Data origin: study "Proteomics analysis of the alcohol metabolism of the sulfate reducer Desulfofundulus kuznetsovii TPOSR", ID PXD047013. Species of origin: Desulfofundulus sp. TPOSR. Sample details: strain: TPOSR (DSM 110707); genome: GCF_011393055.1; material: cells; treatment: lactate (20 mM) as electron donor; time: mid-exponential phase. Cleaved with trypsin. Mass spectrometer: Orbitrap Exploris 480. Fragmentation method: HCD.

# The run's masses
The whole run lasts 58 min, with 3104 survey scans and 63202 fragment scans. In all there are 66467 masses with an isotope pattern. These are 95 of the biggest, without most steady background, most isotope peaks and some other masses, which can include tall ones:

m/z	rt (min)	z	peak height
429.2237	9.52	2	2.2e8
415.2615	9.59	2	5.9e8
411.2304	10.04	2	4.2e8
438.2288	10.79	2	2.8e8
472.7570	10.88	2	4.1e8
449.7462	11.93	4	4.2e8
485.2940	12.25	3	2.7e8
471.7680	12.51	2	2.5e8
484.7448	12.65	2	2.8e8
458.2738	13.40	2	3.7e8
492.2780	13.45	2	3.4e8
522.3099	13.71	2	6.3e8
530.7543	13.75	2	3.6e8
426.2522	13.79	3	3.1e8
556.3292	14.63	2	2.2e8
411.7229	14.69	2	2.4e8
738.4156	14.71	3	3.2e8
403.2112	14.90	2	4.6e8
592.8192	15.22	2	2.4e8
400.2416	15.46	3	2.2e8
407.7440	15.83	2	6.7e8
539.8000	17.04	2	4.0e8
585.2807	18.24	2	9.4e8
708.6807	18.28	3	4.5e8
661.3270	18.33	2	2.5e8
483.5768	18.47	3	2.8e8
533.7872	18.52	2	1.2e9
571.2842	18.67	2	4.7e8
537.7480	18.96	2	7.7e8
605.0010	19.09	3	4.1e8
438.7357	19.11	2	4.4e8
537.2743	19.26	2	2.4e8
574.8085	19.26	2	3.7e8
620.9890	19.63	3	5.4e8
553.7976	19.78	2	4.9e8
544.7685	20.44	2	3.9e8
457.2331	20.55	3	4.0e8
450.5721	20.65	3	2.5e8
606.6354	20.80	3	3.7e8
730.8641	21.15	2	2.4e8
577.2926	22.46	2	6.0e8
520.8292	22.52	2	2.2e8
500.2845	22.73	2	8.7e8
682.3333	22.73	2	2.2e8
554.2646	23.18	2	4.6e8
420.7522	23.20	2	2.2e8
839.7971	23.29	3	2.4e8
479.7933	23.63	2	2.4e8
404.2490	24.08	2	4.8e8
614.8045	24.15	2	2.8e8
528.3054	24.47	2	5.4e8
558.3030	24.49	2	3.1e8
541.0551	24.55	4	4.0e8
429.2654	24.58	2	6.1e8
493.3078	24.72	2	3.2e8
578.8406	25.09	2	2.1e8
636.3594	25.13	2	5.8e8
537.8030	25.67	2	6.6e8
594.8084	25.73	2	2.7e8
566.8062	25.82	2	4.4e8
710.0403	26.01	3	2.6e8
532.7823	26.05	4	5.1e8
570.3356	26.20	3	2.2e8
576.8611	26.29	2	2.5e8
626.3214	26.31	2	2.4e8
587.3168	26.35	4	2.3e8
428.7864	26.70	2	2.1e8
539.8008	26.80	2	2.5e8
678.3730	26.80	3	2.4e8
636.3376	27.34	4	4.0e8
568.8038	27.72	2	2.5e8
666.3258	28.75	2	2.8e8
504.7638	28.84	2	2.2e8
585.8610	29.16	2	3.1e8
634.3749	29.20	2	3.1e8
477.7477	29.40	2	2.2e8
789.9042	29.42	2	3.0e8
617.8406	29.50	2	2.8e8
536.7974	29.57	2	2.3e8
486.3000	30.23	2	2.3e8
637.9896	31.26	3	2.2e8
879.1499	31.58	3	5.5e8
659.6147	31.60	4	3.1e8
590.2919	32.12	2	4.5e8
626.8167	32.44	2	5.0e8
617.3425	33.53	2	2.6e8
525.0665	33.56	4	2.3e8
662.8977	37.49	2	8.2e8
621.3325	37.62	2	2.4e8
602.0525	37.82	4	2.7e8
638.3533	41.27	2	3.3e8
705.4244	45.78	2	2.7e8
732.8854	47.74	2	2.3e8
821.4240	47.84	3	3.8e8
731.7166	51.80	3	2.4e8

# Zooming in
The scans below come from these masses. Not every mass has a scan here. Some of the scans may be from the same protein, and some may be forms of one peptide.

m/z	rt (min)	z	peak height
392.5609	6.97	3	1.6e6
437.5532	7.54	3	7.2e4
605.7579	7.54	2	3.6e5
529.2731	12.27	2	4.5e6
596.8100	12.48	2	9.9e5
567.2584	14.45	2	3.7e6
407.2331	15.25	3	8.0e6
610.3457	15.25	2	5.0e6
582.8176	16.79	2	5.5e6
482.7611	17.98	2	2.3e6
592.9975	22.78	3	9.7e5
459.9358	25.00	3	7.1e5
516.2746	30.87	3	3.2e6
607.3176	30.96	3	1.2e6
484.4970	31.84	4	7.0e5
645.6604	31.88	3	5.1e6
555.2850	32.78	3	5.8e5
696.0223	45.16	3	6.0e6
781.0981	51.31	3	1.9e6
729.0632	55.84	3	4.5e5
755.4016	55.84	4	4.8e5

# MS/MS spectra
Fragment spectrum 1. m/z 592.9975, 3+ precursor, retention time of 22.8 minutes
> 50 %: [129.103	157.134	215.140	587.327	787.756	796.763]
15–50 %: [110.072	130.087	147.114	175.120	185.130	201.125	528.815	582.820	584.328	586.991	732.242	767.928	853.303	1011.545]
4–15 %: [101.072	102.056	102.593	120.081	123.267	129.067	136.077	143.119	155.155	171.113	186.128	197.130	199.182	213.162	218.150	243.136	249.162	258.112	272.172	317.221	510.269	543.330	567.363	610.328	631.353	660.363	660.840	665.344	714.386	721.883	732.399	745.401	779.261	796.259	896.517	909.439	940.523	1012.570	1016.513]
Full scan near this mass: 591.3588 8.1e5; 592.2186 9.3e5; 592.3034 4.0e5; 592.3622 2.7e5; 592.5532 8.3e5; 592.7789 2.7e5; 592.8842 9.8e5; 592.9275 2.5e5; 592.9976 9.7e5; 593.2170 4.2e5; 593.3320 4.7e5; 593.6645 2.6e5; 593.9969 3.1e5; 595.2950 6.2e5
Suggested sequence: ELLEKHMDTLHLVAK
Chance of being right: 99%
Peak annotations:
- 102.06: a(1)
- 110.07: H immonium
- 129.10: y(1)-H2O
- 130.09: y(1)-NH3
- 147.11: y(1)
- 201.13: y(2)-NH3
- 215.14: a(2)
- 218.15: y(2)
- 243.14: b(2)
- 317.22: y(3)
- 567.36: y(5)
- 582.82: y(10)++
- 586.99: prec-H2O+++
- 587.33: prec-NH3+++
- 665.34: b(11)-H2O++
- 721.88: b(12)-H2O++
- 732.40: b(6)-H2O
- 767.93: y(13)++
- 896.52: y(8)

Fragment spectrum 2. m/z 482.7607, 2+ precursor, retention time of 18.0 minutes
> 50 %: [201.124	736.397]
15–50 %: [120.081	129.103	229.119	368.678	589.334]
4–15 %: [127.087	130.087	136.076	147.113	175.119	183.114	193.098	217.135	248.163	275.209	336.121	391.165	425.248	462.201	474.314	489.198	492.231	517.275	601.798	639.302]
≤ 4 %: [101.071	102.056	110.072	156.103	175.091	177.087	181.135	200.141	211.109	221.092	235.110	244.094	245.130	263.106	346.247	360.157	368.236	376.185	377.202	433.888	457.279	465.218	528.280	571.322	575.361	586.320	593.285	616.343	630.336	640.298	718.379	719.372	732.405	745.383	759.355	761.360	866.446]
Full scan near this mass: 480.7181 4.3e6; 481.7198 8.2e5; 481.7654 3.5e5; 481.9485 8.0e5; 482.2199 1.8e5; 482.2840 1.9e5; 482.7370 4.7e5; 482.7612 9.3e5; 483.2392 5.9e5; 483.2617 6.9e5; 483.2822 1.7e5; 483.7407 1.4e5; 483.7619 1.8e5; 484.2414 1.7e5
Suggested sequence: DLFDQAKK
Chance of being right: 99%
Peak annotations:
- 101.07: Q immonium
- 120.08: F immonium
- 129.10: y(1)-H2O
- 130.09: y(1)-NH3
- 147.11: y(1)
- 200.14: int(AK)
- 201.12: a(2)
- 211.11: b(2)-H2O
- 229.12: b(2)
- 235.11: int(FD-CO)
- 244.09: int(DQ)
- 263.11: int(FD)
- 275.21: y(2)
- 346.25: y(3)
- 376.19: b(3)
- 391.17: int(FDQ)
- 425.25: y(7)++
- 457.28: y(4)-NH3
- 462.20: int(FDQA)
- 571.32: y(5)-H2O
- 589.33: y(5)
- 719.37: y(6)-NH3
- 736.40: y(6)

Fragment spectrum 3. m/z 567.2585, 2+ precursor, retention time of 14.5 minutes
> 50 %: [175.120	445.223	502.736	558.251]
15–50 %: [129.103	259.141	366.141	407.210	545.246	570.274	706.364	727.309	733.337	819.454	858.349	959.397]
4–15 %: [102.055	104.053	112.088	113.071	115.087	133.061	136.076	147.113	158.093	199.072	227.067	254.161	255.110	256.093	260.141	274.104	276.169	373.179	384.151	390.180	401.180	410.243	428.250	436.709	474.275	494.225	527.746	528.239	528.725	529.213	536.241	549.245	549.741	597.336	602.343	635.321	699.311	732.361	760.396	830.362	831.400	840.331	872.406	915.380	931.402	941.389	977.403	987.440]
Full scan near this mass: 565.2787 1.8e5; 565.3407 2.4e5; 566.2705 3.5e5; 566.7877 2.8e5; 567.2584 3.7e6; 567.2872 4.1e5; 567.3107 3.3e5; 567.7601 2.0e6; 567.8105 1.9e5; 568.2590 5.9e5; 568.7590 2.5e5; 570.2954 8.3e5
Suggested sequence: EDRYYMTR
Chance of being right: 99%
Peak annotations:
- 102.06: a(1)
- 104.05: M immonium
- 112.09: R-NH3 immonium
- 136.08: Y immonium
- 158.09: y(1)-NH3
- 175.12: y(1)
- 227.07: b(2)-H2O
- 259.14: y(2)-NH3
- 276.17: y(2)
- 384.15: b(3)-NH3
- 390.18: y(3)-NH3
- 401.18: b(3)
- 407.21: y(3)
- 436.71: y(6)-NH3++
- 445.22: y(6)++
- 494.23: y(7)-NH3++
- 502.74: y(7)++
- 558.25: prec-H2O++
- 570.27: y(4)
- 699.31: a(5)
- 727.31: b(5)
- 733.34: y(5)
- 840.33: b(6)-H2O
- 858.35: b(6)
- 872.41: y(6)-NH3
- 931.40: a(7)
- 941.39: b(7)-H2O
- 959.40: b(7)
- 987.44: y(7)-NH3

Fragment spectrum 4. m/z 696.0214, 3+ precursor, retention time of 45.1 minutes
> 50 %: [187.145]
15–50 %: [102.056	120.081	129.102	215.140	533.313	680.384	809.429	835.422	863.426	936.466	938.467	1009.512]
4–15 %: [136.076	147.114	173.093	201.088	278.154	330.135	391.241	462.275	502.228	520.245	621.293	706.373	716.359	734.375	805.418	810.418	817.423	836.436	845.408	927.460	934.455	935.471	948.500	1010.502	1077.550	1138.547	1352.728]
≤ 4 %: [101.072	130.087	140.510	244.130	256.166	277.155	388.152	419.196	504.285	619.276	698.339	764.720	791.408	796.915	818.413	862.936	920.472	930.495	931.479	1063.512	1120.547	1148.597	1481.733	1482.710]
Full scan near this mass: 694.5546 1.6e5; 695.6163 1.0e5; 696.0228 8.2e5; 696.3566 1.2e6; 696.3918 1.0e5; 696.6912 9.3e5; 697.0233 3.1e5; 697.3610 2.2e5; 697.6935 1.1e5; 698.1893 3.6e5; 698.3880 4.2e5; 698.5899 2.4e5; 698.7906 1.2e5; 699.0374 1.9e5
Suggested sequence: not identified

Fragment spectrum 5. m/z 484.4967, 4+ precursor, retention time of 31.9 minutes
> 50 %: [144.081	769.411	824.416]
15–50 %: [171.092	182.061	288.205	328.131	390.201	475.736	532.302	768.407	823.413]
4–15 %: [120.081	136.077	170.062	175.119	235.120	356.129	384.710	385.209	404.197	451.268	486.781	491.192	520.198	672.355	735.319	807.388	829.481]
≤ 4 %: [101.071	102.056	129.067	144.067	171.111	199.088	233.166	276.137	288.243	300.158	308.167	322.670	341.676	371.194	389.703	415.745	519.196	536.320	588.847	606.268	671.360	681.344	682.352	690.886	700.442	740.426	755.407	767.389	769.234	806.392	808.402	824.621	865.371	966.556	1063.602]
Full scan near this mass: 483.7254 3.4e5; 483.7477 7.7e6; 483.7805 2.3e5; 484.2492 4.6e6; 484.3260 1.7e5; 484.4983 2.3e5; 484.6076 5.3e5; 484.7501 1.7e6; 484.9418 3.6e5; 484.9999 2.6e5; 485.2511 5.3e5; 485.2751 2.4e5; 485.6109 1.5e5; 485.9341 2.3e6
Suggested sequence: DRNYGEEVAAAIDKEVR
Chance of being right: 90%
Peak annotations:
- 102.06: E immonium
- 136.08: Y immonium
- 175.12: y(1)
- 415.75: y(7)++
- 451.27: y(8)++
- 486.78: y(9)++
- 536.32: y(10)++
- 606.27: b(5)
- 735.32: b(6)
- 823.41: y(15)-H2O++
Probably mixed in: AGFLPHEIEVIAR/3 at m/z 484.61, with b(2) 129.07, b(3) 276.14, y(6) 700.44, y(7) 829.48, y(9) 1063.60

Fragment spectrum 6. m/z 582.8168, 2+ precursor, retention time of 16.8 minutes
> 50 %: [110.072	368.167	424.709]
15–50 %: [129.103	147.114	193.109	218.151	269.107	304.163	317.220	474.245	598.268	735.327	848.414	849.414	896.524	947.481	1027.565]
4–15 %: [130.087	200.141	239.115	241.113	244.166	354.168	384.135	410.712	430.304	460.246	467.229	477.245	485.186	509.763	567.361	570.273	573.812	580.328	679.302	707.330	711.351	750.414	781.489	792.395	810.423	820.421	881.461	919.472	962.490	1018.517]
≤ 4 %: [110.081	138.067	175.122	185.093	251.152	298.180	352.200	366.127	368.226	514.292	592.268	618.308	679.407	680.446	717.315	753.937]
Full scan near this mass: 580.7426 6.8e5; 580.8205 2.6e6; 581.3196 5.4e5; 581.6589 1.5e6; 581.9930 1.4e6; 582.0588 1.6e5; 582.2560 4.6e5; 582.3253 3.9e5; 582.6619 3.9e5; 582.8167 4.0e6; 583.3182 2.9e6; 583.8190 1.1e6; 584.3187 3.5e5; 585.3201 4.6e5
Compared with scan 1, the neutral mass is about 612.35 Da lighter. The peaks in common include scan 1's y(1), y(2), y(3), y(5) and y(8).
Suggested sequence: HMDTLHLVAK
Chance of being right: 99%
Peak annotations:
- 110.07: H immonium
- 129.10: y(1)-H2O
- 130.09: y(1)-NH3
- 147.11: y(1)
- 200.14: y(2)-H2O
- 218.15: y(2)
- 241.11: a(2)
- 251.15: int(LH)
- 269.11: b(2)
- 317.22: y(3)
- 352.20: int(TLH)
- 366.13: b(3)-H2O
- 368.17: b(6)++
- 384.14: b(3)
- 424.71: b(7)++
- 430.30: y(4)
- 467.23: int(DTLH)
- 474.25: b(8)++
- 485.19: b(4)
- 509.76: b(9)++
- 567.36: y(5)
- 570.27: a(5)
- 573.81: prec-H2O++
- 598.27: b(5)
- 680.45: y(6)
- 707.33: a(6)
- 717.32: b(6)-H2O
- 735.33: b(6)
- 781.49: y(7)
- 820.42: a(7)
- 848.41: b(7)
- 896.52: y(8)
- 947.48: b(8)
- 1018.52: b(9)
- 1027.57: y(9)

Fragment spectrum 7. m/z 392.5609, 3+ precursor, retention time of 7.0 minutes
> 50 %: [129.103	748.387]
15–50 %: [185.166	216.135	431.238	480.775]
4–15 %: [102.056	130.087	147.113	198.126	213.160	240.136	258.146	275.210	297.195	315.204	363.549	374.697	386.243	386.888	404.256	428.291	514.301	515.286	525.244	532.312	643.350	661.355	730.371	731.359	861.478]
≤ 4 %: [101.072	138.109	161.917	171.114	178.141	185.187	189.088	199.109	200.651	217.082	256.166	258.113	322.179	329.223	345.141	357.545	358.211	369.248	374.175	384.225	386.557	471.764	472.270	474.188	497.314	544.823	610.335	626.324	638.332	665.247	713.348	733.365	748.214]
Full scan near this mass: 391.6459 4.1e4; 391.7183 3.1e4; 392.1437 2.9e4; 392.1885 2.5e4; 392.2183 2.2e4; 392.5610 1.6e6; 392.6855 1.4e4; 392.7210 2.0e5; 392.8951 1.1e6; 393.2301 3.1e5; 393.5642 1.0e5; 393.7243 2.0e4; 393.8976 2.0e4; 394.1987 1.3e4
Suggested sequence: SKVISEQEKK
Chance of being right: 99%
Peak annotations:
- 101.07: Q immonium
- 102.06: E immonium
- 129.10: y(1)-H2O
- 130.09: y(1)-NH3
- 138.11: y(2)++
- 147.11: y(1)
- 185.17: int(VI-CO)
- 189.09: int(SE-CO)
- 198.13: b(2)-H2O
- 199.11: b(2)-NH3
- 213.16: int(VI)
- 216.14: b(2)
- 217.08: int(SE)
- 258.15: y(4)-NH3++
- 275.21: y(2)
- 297.20: b(3)-H2O
- 315.20: b(3)
- 322.18: y(5)-H2O++
- 345.14: int(SEQ)
- 363.55: y(9)+++
- 374.70: y(6)++
- 386.24: y(3)-H2O
- 386.56: prec-H2O+++
- 386.89: prec-NH3+++
- 404.26: y(3)
- 428.29: b(4)
- 431.24: y(7)++
- 471.76: y(8)-H2O++
- 472.27: y(8)-H2O++ isotope
- 474.19: int(SEQE)
- 480.78: y(8)++
- 497.31: b(5)-H2O
- 514.30: y(4)-H2O
- 515.29: b(9)++
- 532.31: y(4)
- 544.82: y(9)++
- 643.35: y(5)-H2O
- 661.36: y(5)
- 730.37: y(6)-H2O
- 731.36: y(6)-NH3
- 748.39: y(6)
- 861.48: y(7)

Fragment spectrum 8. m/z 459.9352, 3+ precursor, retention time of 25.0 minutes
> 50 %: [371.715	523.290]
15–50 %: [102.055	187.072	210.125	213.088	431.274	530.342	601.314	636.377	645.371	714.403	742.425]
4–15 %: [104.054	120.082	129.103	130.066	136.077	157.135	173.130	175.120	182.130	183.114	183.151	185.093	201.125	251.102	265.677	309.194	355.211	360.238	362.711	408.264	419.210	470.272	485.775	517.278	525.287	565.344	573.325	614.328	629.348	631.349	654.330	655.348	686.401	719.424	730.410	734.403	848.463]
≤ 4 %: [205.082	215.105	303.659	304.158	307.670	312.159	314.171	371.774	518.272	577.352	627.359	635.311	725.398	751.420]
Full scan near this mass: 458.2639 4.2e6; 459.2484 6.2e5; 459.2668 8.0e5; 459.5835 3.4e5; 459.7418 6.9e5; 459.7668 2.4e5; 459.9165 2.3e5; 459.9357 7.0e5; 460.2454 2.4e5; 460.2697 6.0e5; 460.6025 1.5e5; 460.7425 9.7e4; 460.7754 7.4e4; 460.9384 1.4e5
Suggested sequence: QVVVD(-18.01)IPDVAGRK
Chance of being right: 35%
Peak annotations:
- 129.10: y(1)-H2O
- 185.09: int(PD-CO)
- 210.13: b(2)-H2O
- 213.09: int(PD)
- 215.11: int(DV)
- 265.68: y(5)++
- 309.19: b(3)-H2O
- 312.16: int(PDV)
- 360.24: y(3)
- 362.71: y(7)-H2O++
- 371.72: y(7)++
- 408.26: b(4)-H2O
- 431.27: y(4)
- 523.29: b(5)
- 530.34: y(5)
- 627.36: y(6)-H2O
- 636.38: b(6)
- 645.37: y(6)
- 725.40: y(7)-NH3
- 742.43: y(7)
- 848.46: b(8)

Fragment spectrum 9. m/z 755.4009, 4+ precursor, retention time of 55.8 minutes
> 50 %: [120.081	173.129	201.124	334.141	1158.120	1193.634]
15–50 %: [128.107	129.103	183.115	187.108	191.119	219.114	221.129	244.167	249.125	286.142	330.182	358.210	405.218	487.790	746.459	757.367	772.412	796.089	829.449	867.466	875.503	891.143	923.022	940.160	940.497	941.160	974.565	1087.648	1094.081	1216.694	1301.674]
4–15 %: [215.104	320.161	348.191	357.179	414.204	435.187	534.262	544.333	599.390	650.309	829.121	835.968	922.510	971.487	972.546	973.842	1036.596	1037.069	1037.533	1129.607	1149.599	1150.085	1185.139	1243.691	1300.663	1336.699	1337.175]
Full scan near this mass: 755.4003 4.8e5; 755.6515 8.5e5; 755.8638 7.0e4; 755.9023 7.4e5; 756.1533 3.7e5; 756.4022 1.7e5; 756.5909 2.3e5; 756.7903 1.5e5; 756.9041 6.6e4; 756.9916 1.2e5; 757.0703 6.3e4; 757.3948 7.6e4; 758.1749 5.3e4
Suggested sequence: no confident match

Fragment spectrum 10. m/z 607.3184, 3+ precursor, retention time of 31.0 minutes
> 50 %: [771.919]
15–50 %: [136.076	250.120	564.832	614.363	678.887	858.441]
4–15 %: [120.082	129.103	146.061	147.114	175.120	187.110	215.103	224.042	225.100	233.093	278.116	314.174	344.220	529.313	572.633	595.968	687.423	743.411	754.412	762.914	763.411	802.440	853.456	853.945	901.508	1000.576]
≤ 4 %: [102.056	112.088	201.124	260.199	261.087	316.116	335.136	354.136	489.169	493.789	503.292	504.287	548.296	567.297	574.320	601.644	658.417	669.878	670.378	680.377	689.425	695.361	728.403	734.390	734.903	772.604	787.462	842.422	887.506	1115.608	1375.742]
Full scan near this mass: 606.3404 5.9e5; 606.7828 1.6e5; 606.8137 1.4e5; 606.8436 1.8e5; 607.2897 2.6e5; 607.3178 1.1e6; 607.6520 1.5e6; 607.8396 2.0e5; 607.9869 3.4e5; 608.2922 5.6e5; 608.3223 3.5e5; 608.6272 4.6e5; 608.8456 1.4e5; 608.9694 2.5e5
Suggested sequence: NYGEEVAAAIDKEVRR
Chance of being right: 99%
Peak annotations:
- 102.06: E immonium
- 112.09: R-NH3 immonium
- 136.08: Y immonium
- 175.12: y(1)
- 250.12: a(2)
- 261.09: b(2)-NH3
- 278.12: b(2)
- 316.12: int(GEE)
- 335.14: b(3)
- 344.22: y(5)++
- 493.79: y(8)++
- 529.31: y(9)++
- 564.83: y(10)++
- 601.64: prec-NH3+++
- 614.36: y(11)++
- 669.88: y(12)-H2O++
- 670.38: y(12)-NH3++
- 678.89: y(12)++
- 687.42: y(5)
- 734.90: y(13)-NH3++
- 743.41: y(13)++
- 762.91: y(14)-H2O++
- 763.41: y(14)-NH3++
- 771.92: y(14)++
- 853.46: y(15)++

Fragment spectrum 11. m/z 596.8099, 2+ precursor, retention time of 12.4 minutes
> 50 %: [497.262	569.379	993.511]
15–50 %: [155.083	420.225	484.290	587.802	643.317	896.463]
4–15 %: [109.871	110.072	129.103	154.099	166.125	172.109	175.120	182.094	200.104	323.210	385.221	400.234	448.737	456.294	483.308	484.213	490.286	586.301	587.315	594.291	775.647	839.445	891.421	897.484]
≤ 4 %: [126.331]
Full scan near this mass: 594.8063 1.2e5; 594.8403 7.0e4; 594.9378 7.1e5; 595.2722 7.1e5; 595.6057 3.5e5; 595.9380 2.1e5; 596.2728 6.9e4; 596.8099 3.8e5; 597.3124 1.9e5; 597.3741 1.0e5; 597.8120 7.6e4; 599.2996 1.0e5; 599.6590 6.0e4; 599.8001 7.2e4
Suggested sequence: QAPGPVGGEGPAR
Chance of being right: 99%
Peak annotations:
- 155.08: int(PG)
- 172.11: a(2)
- 175.12: y(1)
- 182.09: b(2)-H2O
- 200.10: b(2)
- 400.23: y(4)
- 420.23: y(9)++
- 448.74: y(10)++
- 497.26: y(11)++
- 586.30: y(6)
- 587.80: prec-H2O++
- 643.32: y(7)
- 839.45: y(9)
- 896.46: y(10)
- 993.51: y(11)

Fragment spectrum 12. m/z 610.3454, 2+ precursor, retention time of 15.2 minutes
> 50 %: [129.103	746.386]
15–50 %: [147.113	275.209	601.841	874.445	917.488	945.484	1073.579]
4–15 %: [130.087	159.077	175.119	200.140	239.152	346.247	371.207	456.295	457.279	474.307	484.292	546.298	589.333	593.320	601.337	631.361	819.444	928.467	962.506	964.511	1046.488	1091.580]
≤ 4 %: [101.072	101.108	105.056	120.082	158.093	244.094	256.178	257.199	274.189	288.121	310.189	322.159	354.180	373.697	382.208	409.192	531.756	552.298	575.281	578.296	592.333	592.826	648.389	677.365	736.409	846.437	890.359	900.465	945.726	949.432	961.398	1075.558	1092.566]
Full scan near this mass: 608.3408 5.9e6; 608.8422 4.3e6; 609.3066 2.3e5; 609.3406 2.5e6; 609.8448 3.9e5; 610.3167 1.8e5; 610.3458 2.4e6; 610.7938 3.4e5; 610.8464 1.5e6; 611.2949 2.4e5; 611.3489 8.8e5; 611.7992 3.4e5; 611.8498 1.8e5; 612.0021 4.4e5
Compared with scan 2, the neutral mass is about 255.17 Da heavier. The peaks in common include scan 2's y(1), y(2), y(3), y(5) and y(6). Moved by the same mass: that scan's b(2) to 484.29 (b(4) here), b(3) to 631.36 (b(5) here).
Suggested sequence: VRDLFDQAKK
Chance of being right: 99%
Peak annotations:
- 101.07: Q immonium
- 101.11: K immonium
- 120.08: F immonium
- 129.10: y(1)-H2O
- 130.09: y(1)-NH3
- 147.11: y(1)
- 200.14: int(AK)
- 239.15: b(2)-NH3
- 244.09: int(DQ)
- 256.18: b(2)
- 257.20: y(2)-H2O
- 275.21: y(2)
- 346.25: y(3)
- 354.18: b(3)-NH3
- 371.21: b(3)
- 373.70: b(6)++
- 456.30: y(4)-H2O
- 457.28: y(4)-NH3
- 474.31: y(4)
- 484.29: b(4)
- 552.30: y(9)-NH3++
- 589.33: y(5)
- 601.34: prec-H2O++
- 631.36: b(5)
- 736.41: y(6)
- 746.39: b(6)
- 874.45: b(7)
- 917.49: a(8)
- 945.48: b(8)
- 964.51: y(8)
- 1073.58: b(9)

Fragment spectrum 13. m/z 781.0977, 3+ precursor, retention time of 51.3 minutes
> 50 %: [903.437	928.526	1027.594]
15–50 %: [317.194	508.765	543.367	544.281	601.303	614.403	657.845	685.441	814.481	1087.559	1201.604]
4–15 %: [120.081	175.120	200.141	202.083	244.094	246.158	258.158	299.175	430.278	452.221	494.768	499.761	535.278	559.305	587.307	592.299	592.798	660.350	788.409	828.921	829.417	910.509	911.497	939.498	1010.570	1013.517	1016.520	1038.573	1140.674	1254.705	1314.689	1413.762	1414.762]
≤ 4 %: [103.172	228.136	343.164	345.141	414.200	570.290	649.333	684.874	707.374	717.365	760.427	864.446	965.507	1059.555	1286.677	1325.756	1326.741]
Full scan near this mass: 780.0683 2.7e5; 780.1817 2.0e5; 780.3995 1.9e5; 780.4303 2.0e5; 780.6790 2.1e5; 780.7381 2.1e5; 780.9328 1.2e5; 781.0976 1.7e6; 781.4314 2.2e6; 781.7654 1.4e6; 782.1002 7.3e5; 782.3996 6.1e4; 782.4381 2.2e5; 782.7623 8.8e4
Suggested sequence: RTPGFTGADLANLVNEAALLAAR
Chance of being right: 99%
Peak annotations:
- 120.08: F immonium
- 175.12: y(1)
- 200.14: int(NL-CO)
- 228.14: int(NL)
- 244.09: int(NE)
- 246.16: y(2)
- 258.16: b(2)
- 299.18: int(LAN)
- 317.19: y(3)
- 343.16: int(VNE)
- 345.14: int(TGAD)
- 414.20: int(DLAN)
- 430.28: y(4)
- 452.22: b(9)++
- 499.76: b(10)-H2O++
- 508.77: b(10)++
- 535.28: b(11)-H2O++
- 543.37: y(5)
- 544.28: b(11)++
- 559.31: b(5)
- 592.30: b(12)-H2O++
- 592.80: b(12)-NH3++
- 601.30: b(12)++
- 614.40: y(6)
- 649.33: b(13)-NH3++
- 657.85: b(13)++
- 660.35: b(6)
- 685.44: y(7)
- 707.37: b(14)++
- 717.37: b(7)
- 788.41: b(8)
- 814.48: y(8)
- 828.92: b(16)++
- 829.42: b(16)++ isotope
- 864.45: b(17)++
- 903.44: b(9)
- 910.51: y(9)-H2O
- 911.50: y(9)-NH3
- 928.53: y(9)
- 1010.57: y(10)-NH3
- 1016.52: b(10)
- 1027.59: y(10)
- 1087.56: b(11)
- 1140.67: y(11)
- 1201.60: b(12)
- 1254.71: y(12)
- 1314.69: b(13)
- 1325.76: y(13)
- 1413.76: b(14)
- 1414.76: b(14) isotope

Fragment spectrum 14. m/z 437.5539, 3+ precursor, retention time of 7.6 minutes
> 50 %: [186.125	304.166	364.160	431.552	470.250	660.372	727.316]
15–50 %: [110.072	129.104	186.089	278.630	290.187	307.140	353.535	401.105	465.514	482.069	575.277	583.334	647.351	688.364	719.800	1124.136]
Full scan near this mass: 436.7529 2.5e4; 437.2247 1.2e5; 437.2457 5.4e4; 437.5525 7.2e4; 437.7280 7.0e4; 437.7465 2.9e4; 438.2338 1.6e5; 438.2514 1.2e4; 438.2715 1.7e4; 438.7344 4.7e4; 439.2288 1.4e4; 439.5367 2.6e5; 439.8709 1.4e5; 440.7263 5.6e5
Suggested sequence: QRGAGLGGGHDER as its M+1 isotope
Chance of being right: 90%
Peak annotations:
- 110.07: H immonium
- 186.09: int(GAG)
- 278.63: y(4)++
- 304.17: y(2)
- 307.14: y(5)++
- 364.16: y(7)++
- 470.25: b(5)
- 583.33: b(6)
- 727.32: y(7)

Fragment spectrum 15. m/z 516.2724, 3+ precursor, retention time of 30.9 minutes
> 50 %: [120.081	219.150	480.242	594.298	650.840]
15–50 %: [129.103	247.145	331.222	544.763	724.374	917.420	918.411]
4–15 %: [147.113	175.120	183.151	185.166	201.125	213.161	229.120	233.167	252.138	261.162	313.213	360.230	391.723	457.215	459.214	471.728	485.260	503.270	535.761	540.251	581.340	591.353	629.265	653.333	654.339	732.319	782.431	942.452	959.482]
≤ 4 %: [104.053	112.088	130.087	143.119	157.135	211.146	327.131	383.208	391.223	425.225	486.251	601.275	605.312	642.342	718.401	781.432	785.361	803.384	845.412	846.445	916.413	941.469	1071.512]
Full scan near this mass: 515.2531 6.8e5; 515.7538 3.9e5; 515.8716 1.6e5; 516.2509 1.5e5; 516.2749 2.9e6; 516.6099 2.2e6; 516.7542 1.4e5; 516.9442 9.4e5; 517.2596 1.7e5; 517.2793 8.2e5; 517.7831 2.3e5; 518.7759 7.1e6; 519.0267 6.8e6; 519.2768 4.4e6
Suggested sequence: none found

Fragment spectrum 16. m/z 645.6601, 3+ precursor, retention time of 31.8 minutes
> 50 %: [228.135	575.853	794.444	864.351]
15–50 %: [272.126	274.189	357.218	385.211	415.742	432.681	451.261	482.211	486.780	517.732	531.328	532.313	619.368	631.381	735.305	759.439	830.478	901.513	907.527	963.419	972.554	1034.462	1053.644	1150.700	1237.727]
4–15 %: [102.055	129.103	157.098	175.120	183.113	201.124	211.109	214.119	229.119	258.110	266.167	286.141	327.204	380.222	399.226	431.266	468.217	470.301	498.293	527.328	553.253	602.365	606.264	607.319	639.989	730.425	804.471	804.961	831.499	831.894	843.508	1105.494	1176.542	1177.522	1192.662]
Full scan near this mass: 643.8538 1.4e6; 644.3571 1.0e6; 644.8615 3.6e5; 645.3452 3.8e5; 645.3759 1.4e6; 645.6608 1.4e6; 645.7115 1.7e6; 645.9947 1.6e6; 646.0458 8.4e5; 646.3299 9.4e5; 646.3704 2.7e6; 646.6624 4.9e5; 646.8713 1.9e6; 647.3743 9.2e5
Same neutral mass as scan 5, at another charge and at about the same time. Shared peaks include scan 5's b(5), b(6), y(1), y(7)++, y(8)++ and y(9)++.
Suggested sequence: DRNYGEEVAAAIDKEVR
Chance of being right: 99%
Peak annotations:
- 102.06: E immonium
- 175.12: y(1)
- 201.12: int(EV-CO)
- 211.11: int(EV-H2O)
- 214.12: int(AAA)
- 229.12: int(EV)
- 266.17: y(4)++
- 274.19: y(2)
- 327.20: int(AAAI)
- 380.22: y(6)++
- 415.74: y(7)++
- 432.68: b(7)++
- 451.26: y(8)++
- 482.21: b(8)++
- 486.78: y(9)++
- 517.73: b(9)++
- 531.33: y(4)
- 553.25: b(10)++
- 606.26: b(5)
- 607.32: y(16)+++
- 639.99: prec-NH3+++
- 735.31: b(6)
- 759.44: y(6)
- 830.48: y(7)
- 864.35: b(7)
- 901.51: y(8)
- 963.42: b(8)
- 972.55: y(9)
- 1034.46: b(9)
- 1105.49: b(10)
- 1176.54: b(11)
Probably mixed in: VGDLIYVTGGLGK/2 at m/z 646.37, with b(2) 157.10, b(3) 272.13, b(4) 385.21, y(5) 431.27, b(5) 498.29, y(6) 532.31, y(7) 631.38, y(8) 794.44, y(9) 907.53, y(12) 1192.66

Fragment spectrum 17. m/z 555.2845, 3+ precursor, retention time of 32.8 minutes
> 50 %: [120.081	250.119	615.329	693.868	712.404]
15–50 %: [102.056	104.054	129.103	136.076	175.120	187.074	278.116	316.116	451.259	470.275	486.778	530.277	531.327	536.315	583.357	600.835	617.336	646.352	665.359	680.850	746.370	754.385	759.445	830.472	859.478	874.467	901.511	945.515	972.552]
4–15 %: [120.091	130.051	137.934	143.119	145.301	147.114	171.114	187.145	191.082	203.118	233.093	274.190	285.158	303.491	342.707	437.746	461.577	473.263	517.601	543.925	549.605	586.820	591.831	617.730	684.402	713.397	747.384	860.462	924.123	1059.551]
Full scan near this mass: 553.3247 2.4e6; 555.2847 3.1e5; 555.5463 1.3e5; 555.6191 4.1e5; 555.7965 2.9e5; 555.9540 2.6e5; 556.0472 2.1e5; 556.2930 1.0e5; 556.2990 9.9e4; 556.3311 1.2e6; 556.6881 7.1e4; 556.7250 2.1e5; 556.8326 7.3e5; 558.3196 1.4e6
Compared with scan 10, this peptide measures about 156.10 Da lighter. Recurring here: that scan's b(2) and y(1). Shifted by that mass, divided by the ion's charge: scan 10's y(5) to 531.33 (y(4) here), y(9)++ to 451.26 (y(8)++ here), y(10)++ to 486.78 (y(9)++ here), y(11)++ to 536.32 (y(10)++ here), y(12)++ to 600.84 (y(11)++ here).
Suggested sequence: NYGEEVAAAIDKEVR
Chance of being right: 99%
Peak annotations:
- 102.06: E immonium
- 136.08: Y immonium
- 175.12: y(1)
- 250.12: a(2)
- 274.19: y(2)
- 278.12: b(2)
- 316.12: int(GEE)
- 451.26: y(8)++
- 486.78: y(9)++
- 531.33: y(4)
- 536.32: y(10)++
- 549.61: prec-NH3+++
- 591.83: y(11)-H2O++
- 600.84: y(11)++
- 646.35: y(5)
- 665.36: y(12)++
- 693.87: y(13)++
- 759.45: y(6)
- 830.47: y(7)
- 901.51: y(8)
- 972.55: y(9)

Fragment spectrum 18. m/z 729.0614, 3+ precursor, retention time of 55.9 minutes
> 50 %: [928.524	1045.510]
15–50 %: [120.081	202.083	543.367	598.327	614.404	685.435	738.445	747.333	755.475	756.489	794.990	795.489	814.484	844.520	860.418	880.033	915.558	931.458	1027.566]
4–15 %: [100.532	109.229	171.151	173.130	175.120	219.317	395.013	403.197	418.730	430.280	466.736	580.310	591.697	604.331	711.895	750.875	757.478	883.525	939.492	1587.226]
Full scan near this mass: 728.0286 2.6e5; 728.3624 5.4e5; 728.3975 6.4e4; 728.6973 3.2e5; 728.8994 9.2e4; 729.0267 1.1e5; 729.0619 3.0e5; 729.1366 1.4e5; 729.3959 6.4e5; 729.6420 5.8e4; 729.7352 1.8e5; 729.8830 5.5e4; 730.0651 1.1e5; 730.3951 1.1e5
Compared with scan 13, this peptide measures about 156.11 Da lighter. Recurring here: that scan's y(1), y(4), y(5), y(6), y(7), y(8) and y(9). Shifted by that mass: that scan's b(5) to 403.20 (b(4) here), b(9) to 747.33 (b(8) here), b(10) to 860.42 (b(9) here), b(11) to 931.46 (b(10) here), b(12) to 1045.51 (b(11) here).
Suggested sequence: TPGFTGADLANLVNEAALLAAR
Chance of being right: 99%
Peak annotations:
- 120.08: F immonium
- 175.12: y(1)
- 403.20: b(4)
- 430.28: y(4)
- 543.37: y(5)
- 614.40: y(6)
- 685.44: y(7)
- 747.33: b(8)
- 814.48: y(8)
- 860.42: b(9)
- 928.52: y(9)
- 931.46: b(10)
- 1045.51: b(11)

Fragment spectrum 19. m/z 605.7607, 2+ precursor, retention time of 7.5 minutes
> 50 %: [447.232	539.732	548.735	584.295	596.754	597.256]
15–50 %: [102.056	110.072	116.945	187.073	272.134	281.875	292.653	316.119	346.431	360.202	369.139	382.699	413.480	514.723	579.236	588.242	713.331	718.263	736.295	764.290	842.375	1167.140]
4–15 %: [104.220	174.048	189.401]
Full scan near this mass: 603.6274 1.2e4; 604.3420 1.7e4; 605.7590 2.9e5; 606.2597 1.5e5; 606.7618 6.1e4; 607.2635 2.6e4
Suggested sequence: (-17.03)-QAGEEEHSARN
Chance of being right: 99%
Peak annotations:
- 102.06: E immonium
- 110.07: H immonium
- 187.07: int(GE)
- 272.13: y(2)-NH3
- 292.65: y(5)++
- 360.20: y(3)
- 369.14: b(4)
- 447.23: y(4)
- 514.72: y(9)++
- 539.73: b(10)++
- 584.30: y(5)
- 596.75: prec-H2O++
- 597.26: prec-NH3++
- 713.33: y(6)
- 736.30: a(7)
- 764.29: b(7)
- 842.38: y(7)

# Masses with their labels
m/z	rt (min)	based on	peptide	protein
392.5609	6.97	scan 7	SKVISEQEKK	ftsH
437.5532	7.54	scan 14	QRGAGLGGGHDER as its M+1 isotope	ftsH
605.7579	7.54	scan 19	(-17.03)-QAGEEEHSARN	ftsH
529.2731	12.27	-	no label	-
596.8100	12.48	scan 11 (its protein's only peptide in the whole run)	QAPGPVGGEGPAR	Riboflavin biosynthesis protein RibD (A0A1M6KFI5) (rests on one peptide)
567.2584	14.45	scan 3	EDRYYMTR	ftsH
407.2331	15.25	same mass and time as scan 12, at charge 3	VRDLFDQAKK	ftsH
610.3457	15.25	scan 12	VRDLFDQAKK	ftsH
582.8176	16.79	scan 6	HMDTLHLVAK	ftsH
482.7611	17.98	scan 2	DLFDQAKK	ftsH
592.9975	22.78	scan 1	ELLEKHMDTLHLVAK	ftsH
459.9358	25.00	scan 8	QVVVD(-18.01)IPDVAGRK (only a guess)	ftsH, if the peptide is right
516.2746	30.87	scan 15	no label	-
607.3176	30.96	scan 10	NYGEEVAAAIDKEVRR	ftsH
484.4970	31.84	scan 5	DRNYGEEVAAAIDKEVR	ftsH
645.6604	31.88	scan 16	DRNYGEEVAAAIDKEVR	ftsH
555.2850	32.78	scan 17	NYGEEVAAAIDKEVR	ftsH
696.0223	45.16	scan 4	no label	-
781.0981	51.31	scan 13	RTPGFTGADLANLVNEAALLAAR	ftsH
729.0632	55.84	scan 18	TPGFTGADLANLVNEAALLAAR	ftsH
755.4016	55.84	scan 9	no label	-

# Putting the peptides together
- Scans 1, 2, 3, 5, 6, 7, 10, 12, 13, 14, 16, 17, 18 and 19: 13 peptides of ATP-dependent zinc metalloprotease FtsH (ftsH, A0A1M6DXY9, Desulfofundulus thermosubterraneus). These scans cover residues 240-249, 266-278, 359-381, 407-416, 459-466, 539-556, 567-581 and 600-610 of its 610 residues. Scan 8 may belong here too.